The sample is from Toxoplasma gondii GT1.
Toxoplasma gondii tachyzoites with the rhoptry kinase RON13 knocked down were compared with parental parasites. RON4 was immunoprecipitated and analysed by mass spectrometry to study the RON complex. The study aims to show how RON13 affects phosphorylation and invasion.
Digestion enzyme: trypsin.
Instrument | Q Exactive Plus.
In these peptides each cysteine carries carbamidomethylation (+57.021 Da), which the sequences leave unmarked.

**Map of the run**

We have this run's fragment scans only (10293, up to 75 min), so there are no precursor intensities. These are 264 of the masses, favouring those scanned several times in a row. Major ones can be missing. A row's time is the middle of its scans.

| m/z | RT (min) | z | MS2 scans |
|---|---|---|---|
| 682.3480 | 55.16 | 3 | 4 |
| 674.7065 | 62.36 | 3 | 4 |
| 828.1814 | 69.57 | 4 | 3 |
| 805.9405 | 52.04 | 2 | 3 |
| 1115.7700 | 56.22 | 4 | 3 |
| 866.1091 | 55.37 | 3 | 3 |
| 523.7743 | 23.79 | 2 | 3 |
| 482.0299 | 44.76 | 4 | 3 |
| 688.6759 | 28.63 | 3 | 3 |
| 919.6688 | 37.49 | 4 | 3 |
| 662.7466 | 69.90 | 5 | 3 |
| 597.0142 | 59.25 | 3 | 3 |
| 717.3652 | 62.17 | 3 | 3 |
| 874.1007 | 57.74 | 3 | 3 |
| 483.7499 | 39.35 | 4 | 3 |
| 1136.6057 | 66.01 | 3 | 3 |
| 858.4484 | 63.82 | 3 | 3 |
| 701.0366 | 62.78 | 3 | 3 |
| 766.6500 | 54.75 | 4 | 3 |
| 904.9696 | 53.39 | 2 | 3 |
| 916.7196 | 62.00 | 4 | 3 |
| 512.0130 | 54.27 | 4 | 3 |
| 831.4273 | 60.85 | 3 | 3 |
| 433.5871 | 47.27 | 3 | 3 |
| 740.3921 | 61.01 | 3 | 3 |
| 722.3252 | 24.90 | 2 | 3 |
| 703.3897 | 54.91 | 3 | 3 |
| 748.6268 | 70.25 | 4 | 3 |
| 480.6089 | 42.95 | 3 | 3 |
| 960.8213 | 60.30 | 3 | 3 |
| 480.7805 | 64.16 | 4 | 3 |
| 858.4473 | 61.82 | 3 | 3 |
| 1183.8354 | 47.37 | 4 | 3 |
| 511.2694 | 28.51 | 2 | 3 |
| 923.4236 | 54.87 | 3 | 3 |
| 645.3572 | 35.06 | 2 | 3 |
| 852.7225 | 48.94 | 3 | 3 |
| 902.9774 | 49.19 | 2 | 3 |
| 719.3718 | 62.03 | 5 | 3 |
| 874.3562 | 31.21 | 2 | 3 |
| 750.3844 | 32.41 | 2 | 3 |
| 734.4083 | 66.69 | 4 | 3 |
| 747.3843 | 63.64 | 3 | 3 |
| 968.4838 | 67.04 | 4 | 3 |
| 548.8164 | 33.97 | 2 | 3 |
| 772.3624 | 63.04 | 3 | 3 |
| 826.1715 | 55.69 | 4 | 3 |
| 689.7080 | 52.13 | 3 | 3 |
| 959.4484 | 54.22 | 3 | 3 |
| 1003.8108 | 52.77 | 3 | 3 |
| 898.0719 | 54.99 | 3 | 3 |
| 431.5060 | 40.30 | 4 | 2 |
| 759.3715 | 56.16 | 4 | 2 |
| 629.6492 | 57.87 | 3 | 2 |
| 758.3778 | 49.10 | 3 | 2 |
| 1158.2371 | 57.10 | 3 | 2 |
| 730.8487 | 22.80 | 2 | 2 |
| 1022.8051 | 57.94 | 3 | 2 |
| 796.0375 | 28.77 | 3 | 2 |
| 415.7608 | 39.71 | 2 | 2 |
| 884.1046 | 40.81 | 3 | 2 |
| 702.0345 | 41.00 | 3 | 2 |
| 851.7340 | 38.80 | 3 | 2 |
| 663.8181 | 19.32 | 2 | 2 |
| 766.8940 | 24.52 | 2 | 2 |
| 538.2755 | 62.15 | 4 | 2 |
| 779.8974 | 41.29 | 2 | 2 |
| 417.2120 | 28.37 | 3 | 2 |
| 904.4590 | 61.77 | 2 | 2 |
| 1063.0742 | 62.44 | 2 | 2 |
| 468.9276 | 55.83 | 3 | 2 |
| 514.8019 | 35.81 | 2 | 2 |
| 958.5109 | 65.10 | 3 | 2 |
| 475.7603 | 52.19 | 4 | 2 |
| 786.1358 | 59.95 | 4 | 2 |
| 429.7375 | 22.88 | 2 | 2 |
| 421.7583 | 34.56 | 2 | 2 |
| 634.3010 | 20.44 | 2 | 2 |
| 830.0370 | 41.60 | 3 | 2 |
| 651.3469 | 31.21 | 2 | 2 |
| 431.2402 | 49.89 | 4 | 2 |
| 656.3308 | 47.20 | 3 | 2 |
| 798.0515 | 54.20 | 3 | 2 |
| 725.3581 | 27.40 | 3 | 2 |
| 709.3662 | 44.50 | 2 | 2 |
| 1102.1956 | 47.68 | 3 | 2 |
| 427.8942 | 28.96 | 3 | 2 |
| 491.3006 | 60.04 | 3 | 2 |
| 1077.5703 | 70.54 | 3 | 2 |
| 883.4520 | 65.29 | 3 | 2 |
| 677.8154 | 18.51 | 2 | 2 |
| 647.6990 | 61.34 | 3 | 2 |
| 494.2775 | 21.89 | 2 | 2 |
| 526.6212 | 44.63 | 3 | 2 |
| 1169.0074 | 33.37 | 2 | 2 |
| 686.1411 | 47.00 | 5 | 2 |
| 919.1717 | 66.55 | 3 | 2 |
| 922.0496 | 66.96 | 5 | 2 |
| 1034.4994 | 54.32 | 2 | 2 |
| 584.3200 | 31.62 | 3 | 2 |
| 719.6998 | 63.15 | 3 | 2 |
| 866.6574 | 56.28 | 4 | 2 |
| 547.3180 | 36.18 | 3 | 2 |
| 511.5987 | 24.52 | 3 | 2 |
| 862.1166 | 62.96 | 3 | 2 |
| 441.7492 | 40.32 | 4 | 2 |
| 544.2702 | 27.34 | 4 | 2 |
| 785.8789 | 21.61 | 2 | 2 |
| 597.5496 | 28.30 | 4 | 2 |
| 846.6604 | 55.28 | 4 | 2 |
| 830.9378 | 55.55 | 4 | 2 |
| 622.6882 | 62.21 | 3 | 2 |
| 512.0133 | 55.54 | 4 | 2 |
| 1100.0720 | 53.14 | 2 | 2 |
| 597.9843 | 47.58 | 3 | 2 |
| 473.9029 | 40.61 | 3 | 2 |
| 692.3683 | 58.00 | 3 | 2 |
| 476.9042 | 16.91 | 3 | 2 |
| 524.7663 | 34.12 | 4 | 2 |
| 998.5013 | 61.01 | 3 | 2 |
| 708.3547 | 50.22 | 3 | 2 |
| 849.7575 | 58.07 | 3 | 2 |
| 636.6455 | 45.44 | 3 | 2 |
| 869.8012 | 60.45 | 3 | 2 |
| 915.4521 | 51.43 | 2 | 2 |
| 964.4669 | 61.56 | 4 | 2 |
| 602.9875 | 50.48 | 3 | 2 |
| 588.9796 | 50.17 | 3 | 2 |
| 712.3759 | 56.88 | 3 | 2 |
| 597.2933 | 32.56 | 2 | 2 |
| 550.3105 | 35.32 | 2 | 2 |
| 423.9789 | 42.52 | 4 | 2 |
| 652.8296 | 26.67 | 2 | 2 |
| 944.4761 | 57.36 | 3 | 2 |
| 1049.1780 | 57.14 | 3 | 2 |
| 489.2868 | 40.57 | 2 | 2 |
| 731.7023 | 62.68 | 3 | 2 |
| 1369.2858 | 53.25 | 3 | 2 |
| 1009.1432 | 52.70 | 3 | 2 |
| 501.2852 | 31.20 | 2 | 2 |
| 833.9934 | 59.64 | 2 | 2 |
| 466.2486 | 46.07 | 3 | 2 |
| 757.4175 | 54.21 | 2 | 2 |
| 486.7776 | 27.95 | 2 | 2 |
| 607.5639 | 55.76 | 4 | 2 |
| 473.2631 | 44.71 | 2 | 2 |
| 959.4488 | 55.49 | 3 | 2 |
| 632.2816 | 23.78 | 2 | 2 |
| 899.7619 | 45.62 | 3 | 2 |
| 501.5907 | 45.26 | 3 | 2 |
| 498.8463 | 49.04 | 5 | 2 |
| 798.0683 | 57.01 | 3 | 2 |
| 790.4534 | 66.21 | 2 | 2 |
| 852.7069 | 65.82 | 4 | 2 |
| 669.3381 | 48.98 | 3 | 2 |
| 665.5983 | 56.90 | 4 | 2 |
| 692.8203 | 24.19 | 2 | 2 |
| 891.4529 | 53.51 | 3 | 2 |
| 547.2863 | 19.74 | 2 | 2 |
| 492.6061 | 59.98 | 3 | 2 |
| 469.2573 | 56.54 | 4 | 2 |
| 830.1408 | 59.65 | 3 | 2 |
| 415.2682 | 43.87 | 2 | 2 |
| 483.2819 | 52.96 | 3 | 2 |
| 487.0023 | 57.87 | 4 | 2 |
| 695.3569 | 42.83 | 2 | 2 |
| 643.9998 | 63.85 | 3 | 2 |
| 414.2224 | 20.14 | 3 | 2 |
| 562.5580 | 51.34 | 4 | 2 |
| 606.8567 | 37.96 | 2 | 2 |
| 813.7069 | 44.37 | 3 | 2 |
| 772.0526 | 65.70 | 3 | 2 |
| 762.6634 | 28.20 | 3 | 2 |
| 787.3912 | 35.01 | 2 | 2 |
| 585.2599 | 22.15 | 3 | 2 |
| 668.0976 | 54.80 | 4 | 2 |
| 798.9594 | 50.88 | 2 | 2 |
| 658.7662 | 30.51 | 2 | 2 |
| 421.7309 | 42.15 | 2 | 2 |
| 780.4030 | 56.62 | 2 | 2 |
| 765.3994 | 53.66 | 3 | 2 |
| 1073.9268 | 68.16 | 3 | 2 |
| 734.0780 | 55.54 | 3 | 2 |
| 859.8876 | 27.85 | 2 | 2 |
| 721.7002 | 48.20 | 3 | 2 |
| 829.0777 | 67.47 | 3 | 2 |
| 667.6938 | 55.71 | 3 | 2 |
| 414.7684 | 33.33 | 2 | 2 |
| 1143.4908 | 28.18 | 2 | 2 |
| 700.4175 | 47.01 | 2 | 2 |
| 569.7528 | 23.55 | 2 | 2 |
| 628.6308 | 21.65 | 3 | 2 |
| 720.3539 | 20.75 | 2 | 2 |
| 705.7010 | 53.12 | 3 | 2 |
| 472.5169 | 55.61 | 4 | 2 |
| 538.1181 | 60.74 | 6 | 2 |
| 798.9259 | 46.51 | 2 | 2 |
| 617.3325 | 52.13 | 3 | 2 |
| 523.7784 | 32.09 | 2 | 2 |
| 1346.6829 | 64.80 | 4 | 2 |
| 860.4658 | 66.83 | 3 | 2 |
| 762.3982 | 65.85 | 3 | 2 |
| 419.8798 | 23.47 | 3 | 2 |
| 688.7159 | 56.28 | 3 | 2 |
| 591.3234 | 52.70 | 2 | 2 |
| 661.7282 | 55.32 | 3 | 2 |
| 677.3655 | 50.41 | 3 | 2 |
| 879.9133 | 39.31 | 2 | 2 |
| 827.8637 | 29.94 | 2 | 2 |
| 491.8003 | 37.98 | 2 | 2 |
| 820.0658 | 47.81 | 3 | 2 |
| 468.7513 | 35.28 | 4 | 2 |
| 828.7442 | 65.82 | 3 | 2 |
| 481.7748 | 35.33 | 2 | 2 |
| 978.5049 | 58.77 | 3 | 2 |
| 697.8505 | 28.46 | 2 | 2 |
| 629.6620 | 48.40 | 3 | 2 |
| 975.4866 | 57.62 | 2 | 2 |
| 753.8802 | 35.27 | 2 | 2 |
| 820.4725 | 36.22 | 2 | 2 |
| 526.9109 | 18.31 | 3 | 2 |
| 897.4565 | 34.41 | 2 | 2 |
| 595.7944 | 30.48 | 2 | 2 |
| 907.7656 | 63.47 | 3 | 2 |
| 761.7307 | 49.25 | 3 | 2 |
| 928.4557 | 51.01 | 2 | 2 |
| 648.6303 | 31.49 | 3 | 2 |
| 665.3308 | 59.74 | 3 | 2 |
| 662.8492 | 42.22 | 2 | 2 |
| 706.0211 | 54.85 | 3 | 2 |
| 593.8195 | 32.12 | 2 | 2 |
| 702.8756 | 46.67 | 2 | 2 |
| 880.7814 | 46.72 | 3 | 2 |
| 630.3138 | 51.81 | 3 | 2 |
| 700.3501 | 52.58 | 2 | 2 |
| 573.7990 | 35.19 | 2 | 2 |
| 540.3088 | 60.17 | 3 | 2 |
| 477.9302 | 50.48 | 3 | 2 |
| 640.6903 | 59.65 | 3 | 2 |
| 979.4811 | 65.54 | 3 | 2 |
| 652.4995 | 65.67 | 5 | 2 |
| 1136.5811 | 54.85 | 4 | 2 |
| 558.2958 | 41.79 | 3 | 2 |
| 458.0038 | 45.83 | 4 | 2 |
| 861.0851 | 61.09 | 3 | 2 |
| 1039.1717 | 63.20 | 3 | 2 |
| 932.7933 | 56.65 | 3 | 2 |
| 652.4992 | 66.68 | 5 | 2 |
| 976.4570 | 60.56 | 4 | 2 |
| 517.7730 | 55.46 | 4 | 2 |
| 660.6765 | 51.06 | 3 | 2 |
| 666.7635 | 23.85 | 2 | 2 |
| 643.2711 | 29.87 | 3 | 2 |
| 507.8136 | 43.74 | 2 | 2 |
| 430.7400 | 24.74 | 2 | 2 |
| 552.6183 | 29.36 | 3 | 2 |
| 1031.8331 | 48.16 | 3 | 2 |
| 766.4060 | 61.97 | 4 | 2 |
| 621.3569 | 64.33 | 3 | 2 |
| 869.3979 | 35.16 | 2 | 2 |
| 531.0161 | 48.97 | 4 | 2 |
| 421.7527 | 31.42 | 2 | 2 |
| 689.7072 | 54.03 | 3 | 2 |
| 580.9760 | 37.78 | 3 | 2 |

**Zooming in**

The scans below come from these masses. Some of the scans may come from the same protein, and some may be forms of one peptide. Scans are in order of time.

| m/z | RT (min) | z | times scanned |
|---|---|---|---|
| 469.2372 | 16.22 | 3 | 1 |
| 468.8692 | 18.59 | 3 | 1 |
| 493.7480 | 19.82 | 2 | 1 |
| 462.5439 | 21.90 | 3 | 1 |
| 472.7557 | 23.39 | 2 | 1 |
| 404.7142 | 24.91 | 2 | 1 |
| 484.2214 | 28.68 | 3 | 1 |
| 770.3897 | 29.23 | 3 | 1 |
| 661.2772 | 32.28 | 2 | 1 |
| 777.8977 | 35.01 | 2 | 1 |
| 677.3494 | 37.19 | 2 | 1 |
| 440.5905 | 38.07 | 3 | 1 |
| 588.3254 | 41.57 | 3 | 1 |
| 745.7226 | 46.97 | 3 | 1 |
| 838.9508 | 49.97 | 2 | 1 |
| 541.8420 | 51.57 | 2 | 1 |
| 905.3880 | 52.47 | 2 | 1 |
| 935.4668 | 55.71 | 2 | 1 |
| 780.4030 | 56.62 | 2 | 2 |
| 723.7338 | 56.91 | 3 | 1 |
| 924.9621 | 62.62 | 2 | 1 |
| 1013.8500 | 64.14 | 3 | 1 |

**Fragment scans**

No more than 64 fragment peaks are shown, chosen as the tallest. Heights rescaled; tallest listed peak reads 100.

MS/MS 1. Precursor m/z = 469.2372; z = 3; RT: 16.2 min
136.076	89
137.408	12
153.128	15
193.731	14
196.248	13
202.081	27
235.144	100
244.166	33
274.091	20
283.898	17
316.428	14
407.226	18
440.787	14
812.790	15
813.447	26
First choice: YVSNEPGASKEPK, weak
Source protein: NADH:ubiquinone reductase (non-electrogenic) (TGGT1_288830, A0A125YU79), if the peptide is right
Matched peaks: [(136.076, "immonium Y"), (202.081, "int. SN"), (235.144, "a2"), (244.166, "y2"), (407.226, "y8 2+"), (813.447, "y8")]

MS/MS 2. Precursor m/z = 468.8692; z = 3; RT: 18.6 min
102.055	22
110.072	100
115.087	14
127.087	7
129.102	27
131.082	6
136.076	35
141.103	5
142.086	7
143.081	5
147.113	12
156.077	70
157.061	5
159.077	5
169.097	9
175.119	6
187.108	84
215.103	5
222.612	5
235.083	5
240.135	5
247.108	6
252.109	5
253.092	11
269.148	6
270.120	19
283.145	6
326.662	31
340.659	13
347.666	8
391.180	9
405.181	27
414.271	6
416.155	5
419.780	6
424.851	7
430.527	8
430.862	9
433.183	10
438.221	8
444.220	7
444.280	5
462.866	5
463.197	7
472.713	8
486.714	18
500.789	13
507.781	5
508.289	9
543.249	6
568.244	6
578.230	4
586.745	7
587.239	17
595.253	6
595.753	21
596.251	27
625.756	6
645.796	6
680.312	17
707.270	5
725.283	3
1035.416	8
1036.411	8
First choice: DVGRDHEYYNH, very strong
Source protein: NADH:ubiquinone reductase (non-electrogenic) (TGGT1_288830, A0A125YU79)
Matched peaks: [(102.055, "immonium E"), (110.072, "immonium H"), (136.076, "immonium Y"), (156.077, "y1"), (187.108, "a2"), (215.103, "b2"), (252.109, "y2-H2O"), (253.092, "y2-NH3"), (270.120, "y2"), (340.659, "b6 2+"), (405.181, "b7 2+"), (416.155, "y3-NH3"), (430.527, "y10 3+"), (430.862, "y10 3+ isotope"), (433.183, "y3"), (462.866, "precursor-H2O 3+"), (463.197, "precursor-NH3 3+"), (486.714, "b8 2+"), (543.249, "b5"), (568.244, "b9 2+"), (586.745, "y9-H2O 2+"), (587.239, "y9-NH3 2+"), (595.753, "y9 2+"), (596.251, "y4"), (680.312, "b6"), (725.283, "y5")]

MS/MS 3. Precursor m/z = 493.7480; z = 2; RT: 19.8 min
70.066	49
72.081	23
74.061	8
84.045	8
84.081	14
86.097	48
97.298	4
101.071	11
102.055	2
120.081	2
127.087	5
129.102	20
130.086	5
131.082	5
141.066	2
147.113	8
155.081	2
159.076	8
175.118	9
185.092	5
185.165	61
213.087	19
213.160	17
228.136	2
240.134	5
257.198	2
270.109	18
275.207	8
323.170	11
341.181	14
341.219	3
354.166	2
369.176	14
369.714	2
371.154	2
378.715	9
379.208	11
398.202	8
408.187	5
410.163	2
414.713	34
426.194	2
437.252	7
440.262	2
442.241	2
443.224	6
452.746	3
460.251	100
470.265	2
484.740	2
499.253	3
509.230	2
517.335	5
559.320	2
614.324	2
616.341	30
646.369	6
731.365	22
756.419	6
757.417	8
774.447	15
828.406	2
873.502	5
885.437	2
First choice: TGPDGVPSTR, very strong
Source protein: Transmembrane protein (TGGT1_247440, S7V110)
Matched peaks: [(70.066, "immonium P"), (72.081, "immonium V"), (74.061, "a1"), (127.087, "int. GP-CO"), (131.082, "a2"), (141.066, "b2-H2O"), (155.081, "int. GP"), (159.076, "b2"), (175.118, "y1"), (185.092, "int. PS"), (213.087, "int. PD"), (228.136, "a3"), (270.109, "int. GPD"), (341.181, "int. GVPS"), (369.176, "int. PDGV"), (371.154, "b4"), (410.163, "b5-H2O"), (414.713, "y8 2+"), (442.241, "y4-H2O"), (443.224, "y9 2+"), (460.251, "y4"), (484.740, "precursor-H2O 2+"), (509.230, "b6-H2O"), (559.320, "y5"), (616.341, "y6"), (731.365, "y7"), (885.437, "y9")]

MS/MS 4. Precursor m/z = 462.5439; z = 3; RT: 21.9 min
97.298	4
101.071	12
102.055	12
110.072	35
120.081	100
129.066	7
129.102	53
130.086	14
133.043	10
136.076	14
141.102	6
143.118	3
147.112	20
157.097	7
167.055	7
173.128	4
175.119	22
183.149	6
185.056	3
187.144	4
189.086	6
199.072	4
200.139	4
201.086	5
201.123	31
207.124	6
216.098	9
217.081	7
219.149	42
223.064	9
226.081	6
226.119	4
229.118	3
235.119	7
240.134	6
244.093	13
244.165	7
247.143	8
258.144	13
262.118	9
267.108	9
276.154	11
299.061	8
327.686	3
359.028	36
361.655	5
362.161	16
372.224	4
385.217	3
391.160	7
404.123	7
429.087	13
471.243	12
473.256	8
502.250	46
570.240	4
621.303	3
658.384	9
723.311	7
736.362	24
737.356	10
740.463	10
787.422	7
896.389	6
First choice: VFNECPHPEEK, very strong
Source protein: NADH:ubiquinone reductase (non-electrogenic) (TGGT1_288830, A0A125YU79)
Matched peaks: [(102.055, "immonium E"), (110.072, "immonium H"), (120.081, "immonium F"), (129.102, "y1-H2O"), (130.086, "y1-NH3"), (133.043, "immonium C(cam)"), (147.112, "y1"), (207.124, "int. PH-CO"), (216.098, "int. NE-CO"), (219.149, "a2"), (226.081, "int. NE-H2O"), (235.119, "int. PH"), (244.093, "int. NE"), (247.143, "b2"), (258.144, "y2-H2O"), (262.118, "int. FN"), (276.154, "y2"), (391.160, "int. FNE"), (404.123, "int. NEC"), (502.250, "y4"), (570.240, "y9 2+"), (621.303, "y5-H2O"), (736.362, "y6"), (896.389, "y7")]

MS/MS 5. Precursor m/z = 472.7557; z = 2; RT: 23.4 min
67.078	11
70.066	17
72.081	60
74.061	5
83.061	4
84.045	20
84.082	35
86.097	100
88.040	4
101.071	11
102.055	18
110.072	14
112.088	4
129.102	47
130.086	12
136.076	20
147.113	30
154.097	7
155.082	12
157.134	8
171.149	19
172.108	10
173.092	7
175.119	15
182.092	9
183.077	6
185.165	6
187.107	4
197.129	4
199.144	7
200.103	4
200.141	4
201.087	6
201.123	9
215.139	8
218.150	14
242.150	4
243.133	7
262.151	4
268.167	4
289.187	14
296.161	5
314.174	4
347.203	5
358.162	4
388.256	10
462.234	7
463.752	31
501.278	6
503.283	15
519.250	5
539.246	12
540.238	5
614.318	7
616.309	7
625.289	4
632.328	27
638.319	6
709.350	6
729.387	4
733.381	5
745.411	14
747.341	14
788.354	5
First choice: QALEDVAAK, very strong
Source protein: Nucleoside transporter protein (TGGT1_244440, A0A125YNC8)
Matched peaks: [(72.081, "immonium V"), (84.045, "immonium E-H2O"), (84.082, "immonium K-NH3"), (86.097, "immonium L/I"), (88.040, "immonium D"), (101.071, "a1"), (102.055, "immonium E"), (129.102, "y1-H2O"), (130.086, "y1-NH3"), (147.113, "y1"), (172.108, "a2"), (182.092, "b2-H2O"), (183.077, "b2-NH3"), (200.103, "b2"), (200.141, "y2-H2O"), (201.123, "y2-NH3"), (215.139, "int. LE-CO"), (218.150, "y2"), (242.150, "int. VAA"), (243.133, "int. LE"), (289.187, "y3"), (296.161, "b3-NH3"), (314.174, "int. ALE"), (358.162, "int. LED"), (388.256, "y4"), (463.752, "precursor-H2O 2+"), (503.283, "y5"), (539.246, "b5-H2O"), (614.318, "y6-H2O"), (632.328, "y6"), (638.319, "b6-H2O"), (709.350, "b7-H2O"), (745.411, "y7")]

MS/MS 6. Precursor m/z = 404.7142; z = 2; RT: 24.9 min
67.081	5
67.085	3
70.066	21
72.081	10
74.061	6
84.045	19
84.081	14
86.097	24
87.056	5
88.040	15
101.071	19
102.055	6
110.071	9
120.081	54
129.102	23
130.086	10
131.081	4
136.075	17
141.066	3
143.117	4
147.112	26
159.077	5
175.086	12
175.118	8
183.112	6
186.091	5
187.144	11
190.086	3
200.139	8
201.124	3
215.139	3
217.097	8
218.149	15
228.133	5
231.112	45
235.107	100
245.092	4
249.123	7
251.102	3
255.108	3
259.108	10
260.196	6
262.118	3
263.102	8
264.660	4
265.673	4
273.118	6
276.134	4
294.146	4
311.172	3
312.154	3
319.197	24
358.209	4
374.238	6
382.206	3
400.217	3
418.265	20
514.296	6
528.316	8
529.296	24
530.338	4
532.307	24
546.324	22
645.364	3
First choice: DFQVTAK, very strong
Source protein: S15 sporozoite-expressed protein (TGGT1_216650, S7UKW3)
Matched peaks: [(72.081, "immonium V"), (74.061, "immonium T"), (84.045, "immonium Q-NH3"), (84.081, "immonium K-NH3"), (88.040, "a1"), (101.071, "immonium Q"), (120.081, "immonium F"), (129.102, "y1-H2O"), (130.086, "y1-NH3"), (147.112, "y1"), (200.139, "y2-H2O"), (201.124, "y2-NH3"), (218.149, "y2"), (228.133, "int. QV"), (235.107, "a2"), (245.092, "b2-H2O"), (263.102, "b2"), (264.660, "y5-H2O 2+"), (276.134, "int. FQ"), (319.197, "y3"), (400.217, "int. QVTA"), (418.265, "y4"), (528.316, "y5-H2O"), (529.296, "y5-NH3"), (546.324, "y5")]

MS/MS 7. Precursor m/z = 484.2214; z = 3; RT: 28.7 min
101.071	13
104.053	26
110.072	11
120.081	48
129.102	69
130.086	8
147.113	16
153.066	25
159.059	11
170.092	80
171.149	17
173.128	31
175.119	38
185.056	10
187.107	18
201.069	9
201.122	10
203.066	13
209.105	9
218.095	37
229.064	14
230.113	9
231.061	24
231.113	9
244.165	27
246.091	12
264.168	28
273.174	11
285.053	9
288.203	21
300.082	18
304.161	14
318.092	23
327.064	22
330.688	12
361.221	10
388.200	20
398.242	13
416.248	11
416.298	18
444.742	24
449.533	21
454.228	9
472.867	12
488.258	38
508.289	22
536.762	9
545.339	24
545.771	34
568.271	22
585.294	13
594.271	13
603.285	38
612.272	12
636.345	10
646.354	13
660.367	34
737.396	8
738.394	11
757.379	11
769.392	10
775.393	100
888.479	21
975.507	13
First choice: NMDDSIDDEKLR, very strong
Source protein: Polyadenylate-binding protein (TGGT1_224850, S7UWI4)
Matched peaks: [(104.053, "immonium M"), (173.128, "int. SI-CO"), (175.119, "y1"), (185.056, "int. DS-H2O"), (201.122, "int. SI"), (203.066, "int. DS"), (218.095, "a2"), (229.064, "b2-NH3"), (231.061, "int. DD"), (246.091, "b2"), (264.168, "y4-H2O 2+"), (273.174, "y4 2+"), (288.203, "y2"), (300.082, "int. DDS-H2O"), (318.092, "int. DDS"), (330.688, "y5 2+"), (388.200, "y6 2+"), (416.298, "y3"), (444.742, "y7 2+"), (488.258, "y8 2+"), (536.762, "y9-H2O 2+"), (545.339, "y4"), (545.771, "y9 2+"), (603.285, "y10 2+"), (660.367, "y5"), (757.379, "y6-H2O"), (775.393, "y6"), (888.479, "y7"), (975.507, "y8")]

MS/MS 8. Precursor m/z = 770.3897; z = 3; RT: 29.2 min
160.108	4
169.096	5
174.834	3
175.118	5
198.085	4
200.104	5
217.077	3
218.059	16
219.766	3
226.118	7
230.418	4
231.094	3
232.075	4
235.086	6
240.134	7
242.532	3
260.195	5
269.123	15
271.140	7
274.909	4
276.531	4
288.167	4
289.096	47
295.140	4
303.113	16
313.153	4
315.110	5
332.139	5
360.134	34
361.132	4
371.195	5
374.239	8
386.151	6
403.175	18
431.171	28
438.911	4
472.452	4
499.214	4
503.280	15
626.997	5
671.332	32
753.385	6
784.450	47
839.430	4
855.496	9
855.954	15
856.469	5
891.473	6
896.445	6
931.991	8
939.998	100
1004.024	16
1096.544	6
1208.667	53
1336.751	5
First choice: AACGAPAGSTEKPAGQAPAIENIK, very strong
Source protein: SAP domain-containing protein (TGGT1_202870, S7W3P9)
Matched peaks: [(169.096, "int. AP"), (200.104, "int. QA"), (218.059, "int. CG"), (226.118, "int. GAP"), (232.075, "int. AC"), (240.134, "int. APA"), (260.195, "y2"), (289.096, "int. ACG"), (303.113, "b3"), (313.153, "int. PAGS"), (332.139, "a4"), (360.134, "b4"), (374.239, "y3"), (386.151, "int. CGAP"), (403.175, "a5"), (431.171, "b5"), (503.280, "y4"), (784.450, "y7"), (855.496, "y8"), (855.954, "y17 2+"), (891.473, "y18 2+"), (939.998, "y19 2+"), (1004.024, "y21 2+"), (1208.667, "y12"), (1336.751, "y13")]

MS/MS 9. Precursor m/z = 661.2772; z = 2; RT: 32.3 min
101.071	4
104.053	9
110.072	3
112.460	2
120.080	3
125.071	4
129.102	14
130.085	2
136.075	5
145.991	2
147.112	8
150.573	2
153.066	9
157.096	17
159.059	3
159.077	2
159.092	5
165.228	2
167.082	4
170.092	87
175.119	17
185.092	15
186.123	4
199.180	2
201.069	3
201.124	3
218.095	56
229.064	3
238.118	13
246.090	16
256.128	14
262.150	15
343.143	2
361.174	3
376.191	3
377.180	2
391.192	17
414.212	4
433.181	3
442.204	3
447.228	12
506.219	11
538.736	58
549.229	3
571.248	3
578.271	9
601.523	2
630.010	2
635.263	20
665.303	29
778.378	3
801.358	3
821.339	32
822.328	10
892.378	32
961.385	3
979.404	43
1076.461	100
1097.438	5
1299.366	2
First choice: NMPSAWEDESR, very strong
Source protein: Polyadenylate-binding protein (TGGT1_224850, S7UWI4)
Matched peaks: [(104.053, "immonium M"), (157.096, "int. PS-CO"), (159.077, "int. SA"), (159.092, "immonium W"), (167.082, "int. PS-H2O"), (175.119, "y1"), (185.092, "int. PS"), (218.095, "a2"), (229.064, "b2-NH3"), (238.118, "int. PSA-H2O"), (246.090, "b2"), (256.128, "int. PSA"), (262.150, "y2"), (343.143, "b3"), (391.192, "y3"), (506.219, "y4"), (538.736, "y9 2+"), (571.248, "int. PSAWE"), (635.263, "y5"), (821.339, "y6"), (892.378, "y7"), (979.404, "y8"), (1076.461, "y9")]

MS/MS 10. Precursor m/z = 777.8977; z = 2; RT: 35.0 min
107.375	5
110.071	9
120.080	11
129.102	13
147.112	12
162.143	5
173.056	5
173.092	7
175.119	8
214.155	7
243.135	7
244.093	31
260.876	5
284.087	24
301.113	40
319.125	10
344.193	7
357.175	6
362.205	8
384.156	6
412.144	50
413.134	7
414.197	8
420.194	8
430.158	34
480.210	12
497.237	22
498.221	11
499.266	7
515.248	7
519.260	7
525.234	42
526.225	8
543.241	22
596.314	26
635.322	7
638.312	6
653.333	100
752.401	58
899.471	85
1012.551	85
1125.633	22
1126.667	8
First choice: EGDQILFVGPHQSK, very strong
Source protein: Polyadenylate-binding protein (TGGT1_224850, S7UWI4)
Matched peaks: [(110.071, "immonium H"), (120.080, "immonium F"), (129.102, "y1-H2O"), (147.112, "y1"), (173.056, "int. GD"), (244.093, "int. DQ"), (284.087, "b3-H2O"), (301.113, "int. GDQ"), (344.193, "y3-H2O"), (357.175, "int. DQI"), (362.205, "y3"), (412.144, "b4-H2O"), (413.134, "b4-NH3"), (414.197, "int. GDQI"), (430.158, "b4"), (499.266, "y4"), (515.248, "a5"), (525.234, "b5-H2O"), (543.241, "b5"), (596.314, "y5"), (635.322, "y6-H2O"), (638.312, "b6-H2O"), (653.333, "y6"), (752.401, "y7"), (899.471, "y8"), (1012.551, "y9"), (1125.633, "y10")]

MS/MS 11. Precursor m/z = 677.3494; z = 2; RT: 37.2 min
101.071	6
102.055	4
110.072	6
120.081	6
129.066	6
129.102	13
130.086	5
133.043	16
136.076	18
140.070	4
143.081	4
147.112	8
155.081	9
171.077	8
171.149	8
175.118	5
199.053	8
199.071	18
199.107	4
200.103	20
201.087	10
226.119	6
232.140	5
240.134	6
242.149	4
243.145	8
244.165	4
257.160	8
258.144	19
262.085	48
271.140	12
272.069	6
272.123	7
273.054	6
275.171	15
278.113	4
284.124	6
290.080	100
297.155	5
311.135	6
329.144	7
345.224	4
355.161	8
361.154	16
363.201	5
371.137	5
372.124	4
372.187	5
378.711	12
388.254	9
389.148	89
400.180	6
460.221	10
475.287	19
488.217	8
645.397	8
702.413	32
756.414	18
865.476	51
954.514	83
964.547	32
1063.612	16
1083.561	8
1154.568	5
First choice: AGAAEPTPQWLGR, very strong
Source protein: NADH:ubiquinone reductase (non-electrogenic) (TGGT1_288830, A0A125YU79)
Matched peaks: [(101.071, "a2"), (102.055, "immonium E"), (129.066, "b2"), (175.118, "y1"), (200.103, "b3"), (232.140, "y2"), (243.145, "a4"), (271.140, "b4"), (345.224, "y3"), (372.187, "a5"), (378.711, "y6 2+"), (400.180, "b5"), (756.414, "y6"), (954.514, "y8"), (1083.561, "y9")]
Probable second peptide in the scan: CEVVYGGISIQK/2 at m/z 676.85, with y1 147.112, y2 275.171, b2 290.080, y3 388.254, b3 389.148, y4 475.287, b4 488.217, y6 645.397, y7 702.413, y8 865.476, y9 964.547, y10 1063.612

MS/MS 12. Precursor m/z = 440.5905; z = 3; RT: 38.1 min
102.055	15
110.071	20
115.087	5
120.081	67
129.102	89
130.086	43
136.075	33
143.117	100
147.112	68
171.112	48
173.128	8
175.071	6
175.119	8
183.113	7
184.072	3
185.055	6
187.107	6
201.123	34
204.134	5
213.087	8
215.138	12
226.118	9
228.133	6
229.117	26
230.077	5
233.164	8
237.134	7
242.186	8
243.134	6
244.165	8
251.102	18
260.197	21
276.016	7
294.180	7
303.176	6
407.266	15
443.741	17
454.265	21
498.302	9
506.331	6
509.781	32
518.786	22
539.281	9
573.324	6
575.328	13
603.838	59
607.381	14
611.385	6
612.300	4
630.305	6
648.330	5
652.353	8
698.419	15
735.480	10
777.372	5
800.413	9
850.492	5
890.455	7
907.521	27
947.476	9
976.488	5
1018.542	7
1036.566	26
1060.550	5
First choice: LGIEGDKTVFLK, very strong
Source protein: S15 sporozoite-expressed protein (TGGT1_216650, S7UKW3)
Matched peaks: [(102.055, "immonium E"), (120.081, "immonium F"), (129.102, "y1-H2O"), (130.086, "y1-NH3"), (143.117, "a2"), (147.112, "y1"), (171.112, "b2"), (173.128, "int. TV-CO"), (183.113, "int. TV-H2O"), (201.123, "int. TV"), (204.134, "y3 2+"), (215.138, "int. IE-CO"), (242.186, "y2-H2O"), (243.134, "int. IE"), (260.197, "y2"), (407.266, "y3"), (454.265, "y8 2+"), (506.331, "y4"), (509.781, "y9-H2O 2+"), (518.786, "y9 2+"), (575.328, "y10 2+"), (603.838, "y11 2+"), (607.381, "y5"), (735.480, "y6"), (907.521, "y8"), (1036.566, "y9")]

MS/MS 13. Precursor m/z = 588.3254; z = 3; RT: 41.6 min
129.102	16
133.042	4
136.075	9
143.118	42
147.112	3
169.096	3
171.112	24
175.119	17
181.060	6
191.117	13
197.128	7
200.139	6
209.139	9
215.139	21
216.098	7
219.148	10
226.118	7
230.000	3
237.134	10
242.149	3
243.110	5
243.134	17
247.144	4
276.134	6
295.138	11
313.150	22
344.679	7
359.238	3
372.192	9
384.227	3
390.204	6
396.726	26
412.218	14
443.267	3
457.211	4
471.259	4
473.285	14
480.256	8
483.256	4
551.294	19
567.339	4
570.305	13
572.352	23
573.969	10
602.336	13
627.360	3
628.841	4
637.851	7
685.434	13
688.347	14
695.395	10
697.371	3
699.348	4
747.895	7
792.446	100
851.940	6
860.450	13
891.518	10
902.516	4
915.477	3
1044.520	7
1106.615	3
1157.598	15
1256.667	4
First choice: ELFVAPSQVPGAAAHLR, very strong
Source protein: Rhoptry protein ROP14 (TGGT1_315220, S7UMJ4)
Matched peaks: [(175.119, "y1"), (215.139, "a2"), (226.118, "int. PGA"), (243.134, "b2"), (295.138, "int. PSQ-H2O"), (313.150, "int. PSQ"), (372.192, "b3-H2O"), (390.204, "b3"), (396.726, "y8 2+"), (412.218, "int. PSQV"), (471.259, "b4-H2O"), (567.339, "y5"), (602.336, "y12 2+"), (628.841, "y13-H2O 2+"), (637.851, "y13 2+"), (695.395, "y7"), (792.446, "y8"), (891.518, "y9"), (1106.615, "y11"), (1256.667, "y13-H2O")]
Probable second peptide in the scan: HVYGIECSEIVNIAR/3 at m/z 587.30, with b2 237.134, y3 359.238, y4 473.285, b5 570.305, y5 572.352, y6 685.434, b6 699.348

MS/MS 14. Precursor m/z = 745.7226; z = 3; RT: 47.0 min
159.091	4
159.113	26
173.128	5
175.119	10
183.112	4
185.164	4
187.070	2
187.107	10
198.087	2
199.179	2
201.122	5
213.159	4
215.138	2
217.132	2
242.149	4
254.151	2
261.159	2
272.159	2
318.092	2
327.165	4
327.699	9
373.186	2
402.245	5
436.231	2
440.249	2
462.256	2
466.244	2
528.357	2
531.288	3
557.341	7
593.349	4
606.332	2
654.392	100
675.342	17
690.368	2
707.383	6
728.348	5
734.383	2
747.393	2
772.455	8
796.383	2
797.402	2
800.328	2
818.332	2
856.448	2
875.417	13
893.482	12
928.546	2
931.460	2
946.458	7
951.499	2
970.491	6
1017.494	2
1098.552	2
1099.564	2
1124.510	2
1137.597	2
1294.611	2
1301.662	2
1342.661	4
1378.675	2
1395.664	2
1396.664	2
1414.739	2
First choice: SVTGLLAHNPFQNSDPPTALR, strong
Source protein: Rhoptry protein ROP14 (TGGT1_315220, S7UMJ4)
Matched peaks: [(159.113, "a2"), (173.128, "int. VT-CO"), (175.119, "y1"), (183.112, "int. VT-H2O"), (187.107, "b2"), (201.122, "int. VT"), (254.151, "int. TGL-H2O"), (272.159, "int. TGL"), (327.165, "b4-H2O"), (327.699, "y6 2+"), (373.186, "int. PFQ"), (436.231, "int. LAHN"), (440.249, "b5-H2O"), (557.341, "y5"), (654.392, "y6"), (797.402, "y14 2+"), (856.448, "y8"), (893.482, "b9"), (970.491, "y9"), (1098.552, "y10"), (1099.564, "y10 isotope"), (1137.597, "b11"), (1342.661, "y12")]

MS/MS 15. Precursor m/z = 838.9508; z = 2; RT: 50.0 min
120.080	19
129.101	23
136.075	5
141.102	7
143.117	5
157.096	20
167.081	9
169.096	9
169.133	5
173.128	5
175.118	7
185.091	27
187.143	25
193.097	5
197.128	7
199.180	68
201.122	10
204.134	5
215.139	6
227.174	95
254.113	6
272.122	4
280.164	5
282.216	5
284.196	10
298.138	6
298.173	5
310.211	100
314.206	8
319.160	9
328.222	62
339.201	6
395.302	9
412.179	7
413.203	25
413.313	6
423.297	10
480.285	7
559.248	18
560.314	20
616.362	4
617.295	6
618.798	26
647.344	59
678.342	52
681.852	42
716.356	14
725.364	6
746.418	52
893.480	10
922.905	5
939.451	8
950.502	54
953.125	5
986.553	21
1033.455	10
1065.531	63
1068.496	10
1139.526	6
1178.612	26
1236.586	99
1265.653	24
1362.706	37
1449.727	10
First choice: LLTIPAENFPYVDGK, very strong
Source protein: SAG-related sequence SRS54 (TGGT1_315740, S7UMC2)
Matched peaks: [(120.080, "immonium F"), (129.101, "y1-H2O"), (136.075, "immonium Y"), (141.102, "int. PA-CO"), (169.096, "int. PA"), (187.143, "int. LT-CO"), (197.128, "int. LT-H2O"), (199.180, "a2"), (204.134, "y2"), (215.139, "int. LT"), (227.174, "b2"), (272.122, "int. VDG"), (298.138, "int. PAE"), (310.211, "b3-H2O"), (319.160, "y3"), (328.222, "b3"), (412.179, "int. PAEN"), (423.297, "b4-H2O"), (559.248, "int. PAENF"), (618.798, "y11 2+"), (678.342, "y6"), (939.451, "y8"), (1068.496, "y9"), (1139.526, "y10"), (1236.586, "y11")]
Probable second peptide in the scan: LLSPSLDGFVSSANLR/2 at m/z 838.45, with y1 175.118, b3 314.206, y5 560.314, y6 647.344, y7 746.418, y8 893.480, y9 950.502, y10 1065.531, y11 1178.612, y14 1449.727

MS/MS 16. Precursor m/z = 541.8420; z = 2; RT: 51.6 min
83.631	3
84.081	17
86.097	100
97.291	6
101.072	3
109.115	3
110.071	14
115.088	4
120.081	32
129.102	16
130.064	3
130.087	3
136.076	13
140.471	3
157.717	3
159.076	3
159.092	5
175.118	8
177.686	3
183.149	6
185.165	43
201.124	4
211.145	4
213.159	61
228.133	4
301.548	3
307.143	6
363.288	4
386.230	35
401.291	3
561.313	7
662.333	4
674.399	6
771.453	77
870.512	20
First choice: LVVPLCLLR, very strong
Source protein: Nucleoside transporter protein (TGGT1_244440, A0A125YNC8)
Matched peaks: [(86.097, "immonium L/I"), (175.118, "y1"), (183.149, "int. PL-CO"), (185.165, "a2"), (211.145, "int. PL"), (213.159, "b2"), (386.230, "y6 2+"), (401.291, "y3"), (561.313, "y4"), (674.399, "y5"), (771.453, "y6"), (870.512, "y7")]

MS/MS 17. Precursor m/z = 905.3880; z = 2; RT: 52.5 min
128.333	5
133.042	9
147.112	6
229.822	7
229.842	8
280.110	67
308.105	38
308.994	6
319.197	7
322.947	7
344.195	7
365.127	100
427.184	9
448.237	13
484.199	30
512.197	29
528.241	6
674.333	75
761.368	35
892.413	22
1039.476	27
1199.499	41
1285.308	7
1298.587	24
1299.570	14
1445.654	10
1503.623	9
First choice: CFGFVCFMSPEEATK, very strong
Source protein: Polyadenylate-binding protein (TGGT1_224850, S7UWI4)
Matched peaks: [(133.042, "a1"), (147.112, "y1"), (280.110, "a2"), (308.105, "b2"), (319.197, "y3"), (365.127, "b3"), (427.184, "int. PEEA"), (448.237, "y4"), (484.199, "a4"), (512.197, "b4"), (674.333, "y6"), (761.368, "y7"), (892.413, "y8"), (1039.476, "y9"), (1199.499, "y10"), (1298.587, "y11"), (1445.654, "y12")]

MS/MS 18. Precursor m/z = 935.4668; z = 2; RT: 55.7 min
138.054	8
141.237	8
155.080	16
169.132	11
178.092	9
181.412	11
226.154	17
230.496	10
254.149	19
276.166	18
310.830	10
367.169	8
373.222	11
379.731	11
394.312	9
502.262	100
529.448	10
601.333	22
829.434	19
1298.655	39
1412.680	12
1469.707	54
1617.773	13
First choice: GPVFGGGPWWEVVPETR, very strong
Source protein: Rhoptry protein ROP14 (TGGT1_315220, S7UMJ4)
Matched peaks: [(155.080, "b2"), (226.154, "a3"), (254.149, "b3"), (276.166, "y2"), (502.262, "y4"), (601.333, "y5"), (829.434, "y7"), (1298.655, "y10"), (1412.680, "y12"), (1469.707, "y13")]

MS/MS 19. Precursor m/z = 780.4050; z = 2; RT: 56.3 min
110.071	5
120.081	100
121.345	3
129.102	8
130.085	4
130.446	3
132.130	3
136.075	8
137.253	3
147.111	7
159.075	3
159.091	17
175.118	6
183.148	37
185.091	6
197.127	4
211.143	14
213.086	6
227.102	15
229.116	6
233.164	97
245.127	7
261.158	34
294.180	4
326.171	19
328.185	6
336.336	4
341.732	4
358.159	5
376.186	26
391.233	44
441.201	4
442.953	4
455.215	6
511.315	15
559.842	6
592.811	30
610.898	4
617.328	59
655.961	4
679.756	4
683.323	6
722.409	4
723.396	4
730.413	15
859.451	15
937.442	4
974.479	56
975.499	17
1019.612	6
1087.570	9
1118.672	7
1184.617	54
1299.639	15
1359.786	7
First choice: FLDPIDELPEPFK, very strong
Source protein: S15 sporozoite-expressed protein (TGGT1_216650, S7UKW3)
Matched peaks: [(120.081, "immonium F"), (129.102, "y1-H2O"), (130.085, "y1-NH3"), (147.111, "y1"), (183.148, "int. PI-CO"), (185.091, "int. DP-CO"), (211.143, "int. PI"), (213.086, "int. DP"), (227.102, "int. PE"), (229.116, "int. LD"), (233.164, "a2"), (245.127, "int. PF"), (261.158, "b2"), (294.180, "y2"), (326.171, "int. LDP"), (358.159, "int. IDE"), (376.186, "b3"), (391.233, "y3"), (455.215, "int. PIDE"), (592.811, "y10 2+"), (617.328, "y5"), (730.413, "y6"), (859.451, "y7"), (974.479, "y8"), (1087.570, "y9"), (1184.617, "y10"), (1299.639, "y11")]

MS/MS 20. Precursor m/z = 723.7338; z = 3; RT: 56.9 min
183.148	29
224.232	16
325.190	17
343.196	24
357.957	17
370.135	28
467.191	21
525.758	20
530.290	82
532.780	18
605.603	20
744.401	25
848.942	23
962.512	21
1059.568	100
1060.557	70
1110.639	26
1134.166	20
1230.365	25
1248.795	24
First choice: KVDTIGLVFHPPNMFINVK, weak
Source protein: S15 sporozoite-expressed protein (TGGT1_216650, S7UKW3), if the peptide is right
Matched peaks: [(325.190, "b3-H2O"), (343.196, "b3"), (530.290, "y9 2+"), (848.942, "b15 2+"), (962.512, "y8"), (1059.568, "y9"), (1110.639, "b10")]

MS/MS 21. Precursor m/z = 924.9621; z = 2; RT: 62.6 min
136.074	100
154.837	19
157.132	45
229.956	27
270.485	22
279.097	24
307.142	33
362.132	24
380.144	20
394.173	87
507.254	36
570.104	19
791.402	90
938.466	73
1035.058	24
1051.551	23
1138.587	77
First choice: ALYDTFSLFGNILSCK, strong
Source protein: Polyadenylate-binding protein (TGGT1_224850, S7UWI4)
Matched peaks: [(136.074, "immonium Y"), (157.132, "a2"), (279.097, "int. YD"), (307.142, "y2"), (362.132, "int. YDT-H2O"), (380.144, "int. YDT"), (394.173, "y3"), (507.254, "y4"), (791.402, "y7"), (938.466, "y8"), (1051.551, "y9"), (1138.587, "y10")]

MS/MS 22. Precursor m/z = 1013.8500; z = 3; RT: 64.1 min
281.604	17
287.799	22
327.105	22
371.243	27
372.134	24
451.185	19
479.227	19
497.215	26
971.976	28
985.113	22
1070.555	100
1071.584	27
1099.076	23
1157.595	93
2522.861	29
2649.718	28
First choice: NYFTFTPLLPSVCAGTLSPLSCIEPVR, weak
Source protein: NADH:ubiquinone reductase (non-electrogenic) (TGGT1_288830, A0A125YU79), if the peptide is right
Matched peaks: [(371.243, "y3"), (971.976, "y18 2+"), (1070.555, "y9"), (1157.595, "y10")]

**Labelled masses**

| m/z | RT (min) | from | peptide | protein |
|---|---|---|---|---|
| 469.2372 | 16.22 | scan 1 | YVSNEPGASKEPK (uncertain) | NADH:ubiquinone reductase (non-electrogenic) (A0A125YU79), if the peptide is right |
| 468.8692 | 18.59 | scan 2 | DVGRDHEYYNH | NADH:ubiquinone reductase (non-electrogenic) (A0A125YU79) |
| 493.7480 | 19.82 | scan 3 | TGPDGVPSTR | Transmembrane protein (S7V110) |
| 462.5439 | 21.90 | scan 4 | VFNECPHPEEK | NADH:ubiquinone reductase (non-electrogenic) (A0A125YU79) |
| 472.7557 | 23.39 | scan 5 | QALEDVAAK | Nucleoside transporter protein (A0A125YNC8) |
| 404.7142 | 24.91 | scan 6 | DFQVTAK | S15 sporozoite-expressed protein (S7UKW3) |
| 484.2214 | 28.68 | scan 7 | NMDDSIDDEKLR | Polyadenylate-binding protein (S7UWI4) |
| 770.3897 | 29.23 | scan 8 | AACGAPAGSTEKPAGQAPAIENIK | SAP domain-containing protein (S7W3P9) |
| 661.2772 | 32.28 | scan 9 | NMPSAWEDESR | Polyadenylate-binding protein (S7UWI4) |
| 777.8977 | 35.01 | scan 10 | EGDQILFVGPHQSK | Polyadenylate-binding protein (S7UWI4) |
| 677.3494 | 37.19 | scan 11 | AGAAEPTPQWLGR | NADH:ubiquinone reductase (non-electrogenic) (A0A125YU79) |
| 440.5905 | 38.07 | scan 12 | LGIEGDKTVFLK | S15 sporozoite-expressed protein (S7UKW3) |
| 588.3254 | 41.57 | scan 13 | ELFVAPSQVPGAAAHLR | Rhoptry protein ROP14 (S7UMJ4) |
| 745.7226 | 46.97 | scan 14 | SVTGLLAHNPFQNSDPPTALR | Rhoptry protein ROP14 (S7UMJ4) |
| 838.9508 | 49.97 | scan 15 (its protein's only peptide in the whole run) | LLTIPAENFPYVDGK | SAG-related sequence SRS54 (S7UMC2) (rests on one peptide) |
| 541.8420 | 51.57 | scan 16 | LVVPLCLLR | Nucleoside transporter protein (A0A125YNC8) |
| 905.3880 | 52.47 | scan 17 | CFGFVCFMSPEEATK | Polyadenylate-binding protein (S7UWI4) |
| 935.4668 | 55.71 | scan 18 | GPVFGGGPWWEVVPETR | Rhoptry protein ROP14 (S7UMJ4) |
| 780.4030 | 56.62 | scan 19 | FLDPIDELPEPFK | S15 sporozoite-expressed protein (S7UKW3) |
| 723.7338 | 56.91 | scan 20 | KVDTIGLVFHPPNMFINVK (uncertain) | S15 sporozoite-expressed protein (S7UKW3), if the peptide is right |
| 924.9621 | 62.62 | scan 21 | ALYDTFSLFGNILSCK | Polyadenylate-binding protein (S7UWI4) |
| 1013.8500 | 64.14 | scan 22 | NYFTFTPLLPSVCAGTLSPLSCIEPVR (uncertain) | NADH:ubiquinone reductase (non-electrogenic) (A0A125YU79), if the peptide is right |

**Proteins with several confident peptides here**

- Scans 2, 4 and 11: 3 peptides of NADH:ubiquinone reductase (non-electrogenic) (TGGT1_288830, A0A125YU79). These scans cover residues 490-502, 566-576 and 647-657 of its 657 residues. Scans 1 and 22 may belong here too.
- Scans 5 and 16: 2 peptides of Nucleoside transporter protein (TGGT1_244440, A0A125YNC8). These scans cover residues 232-240 and 373-381 of its 462 residues.
- Scans 6, 12 and 19: 3 peptides of S15 sporozoite-expressed protein (TGGT1_216650, S7UKW3). These scans cover residues 58-70, 89-100 and 275-281 of its 400 residues. Scan 20 may belong here too.
- Scans 7, 9, 10, 17 and 21: 5 peptides of Polyadenylate-binding protein (TGGT1_224850, S7UWI4). These scans cover residues 186-201, 267-277, 351-364, 395-406 and 430-444 of its 769 residues.
- Scans 13, 14 and 18: 3 peptides of Rhoptry protein ROP14 (TGGT1_315220, S7UMJ4). These scans cover residues 727-747 and 758-791 of its 1061 residues.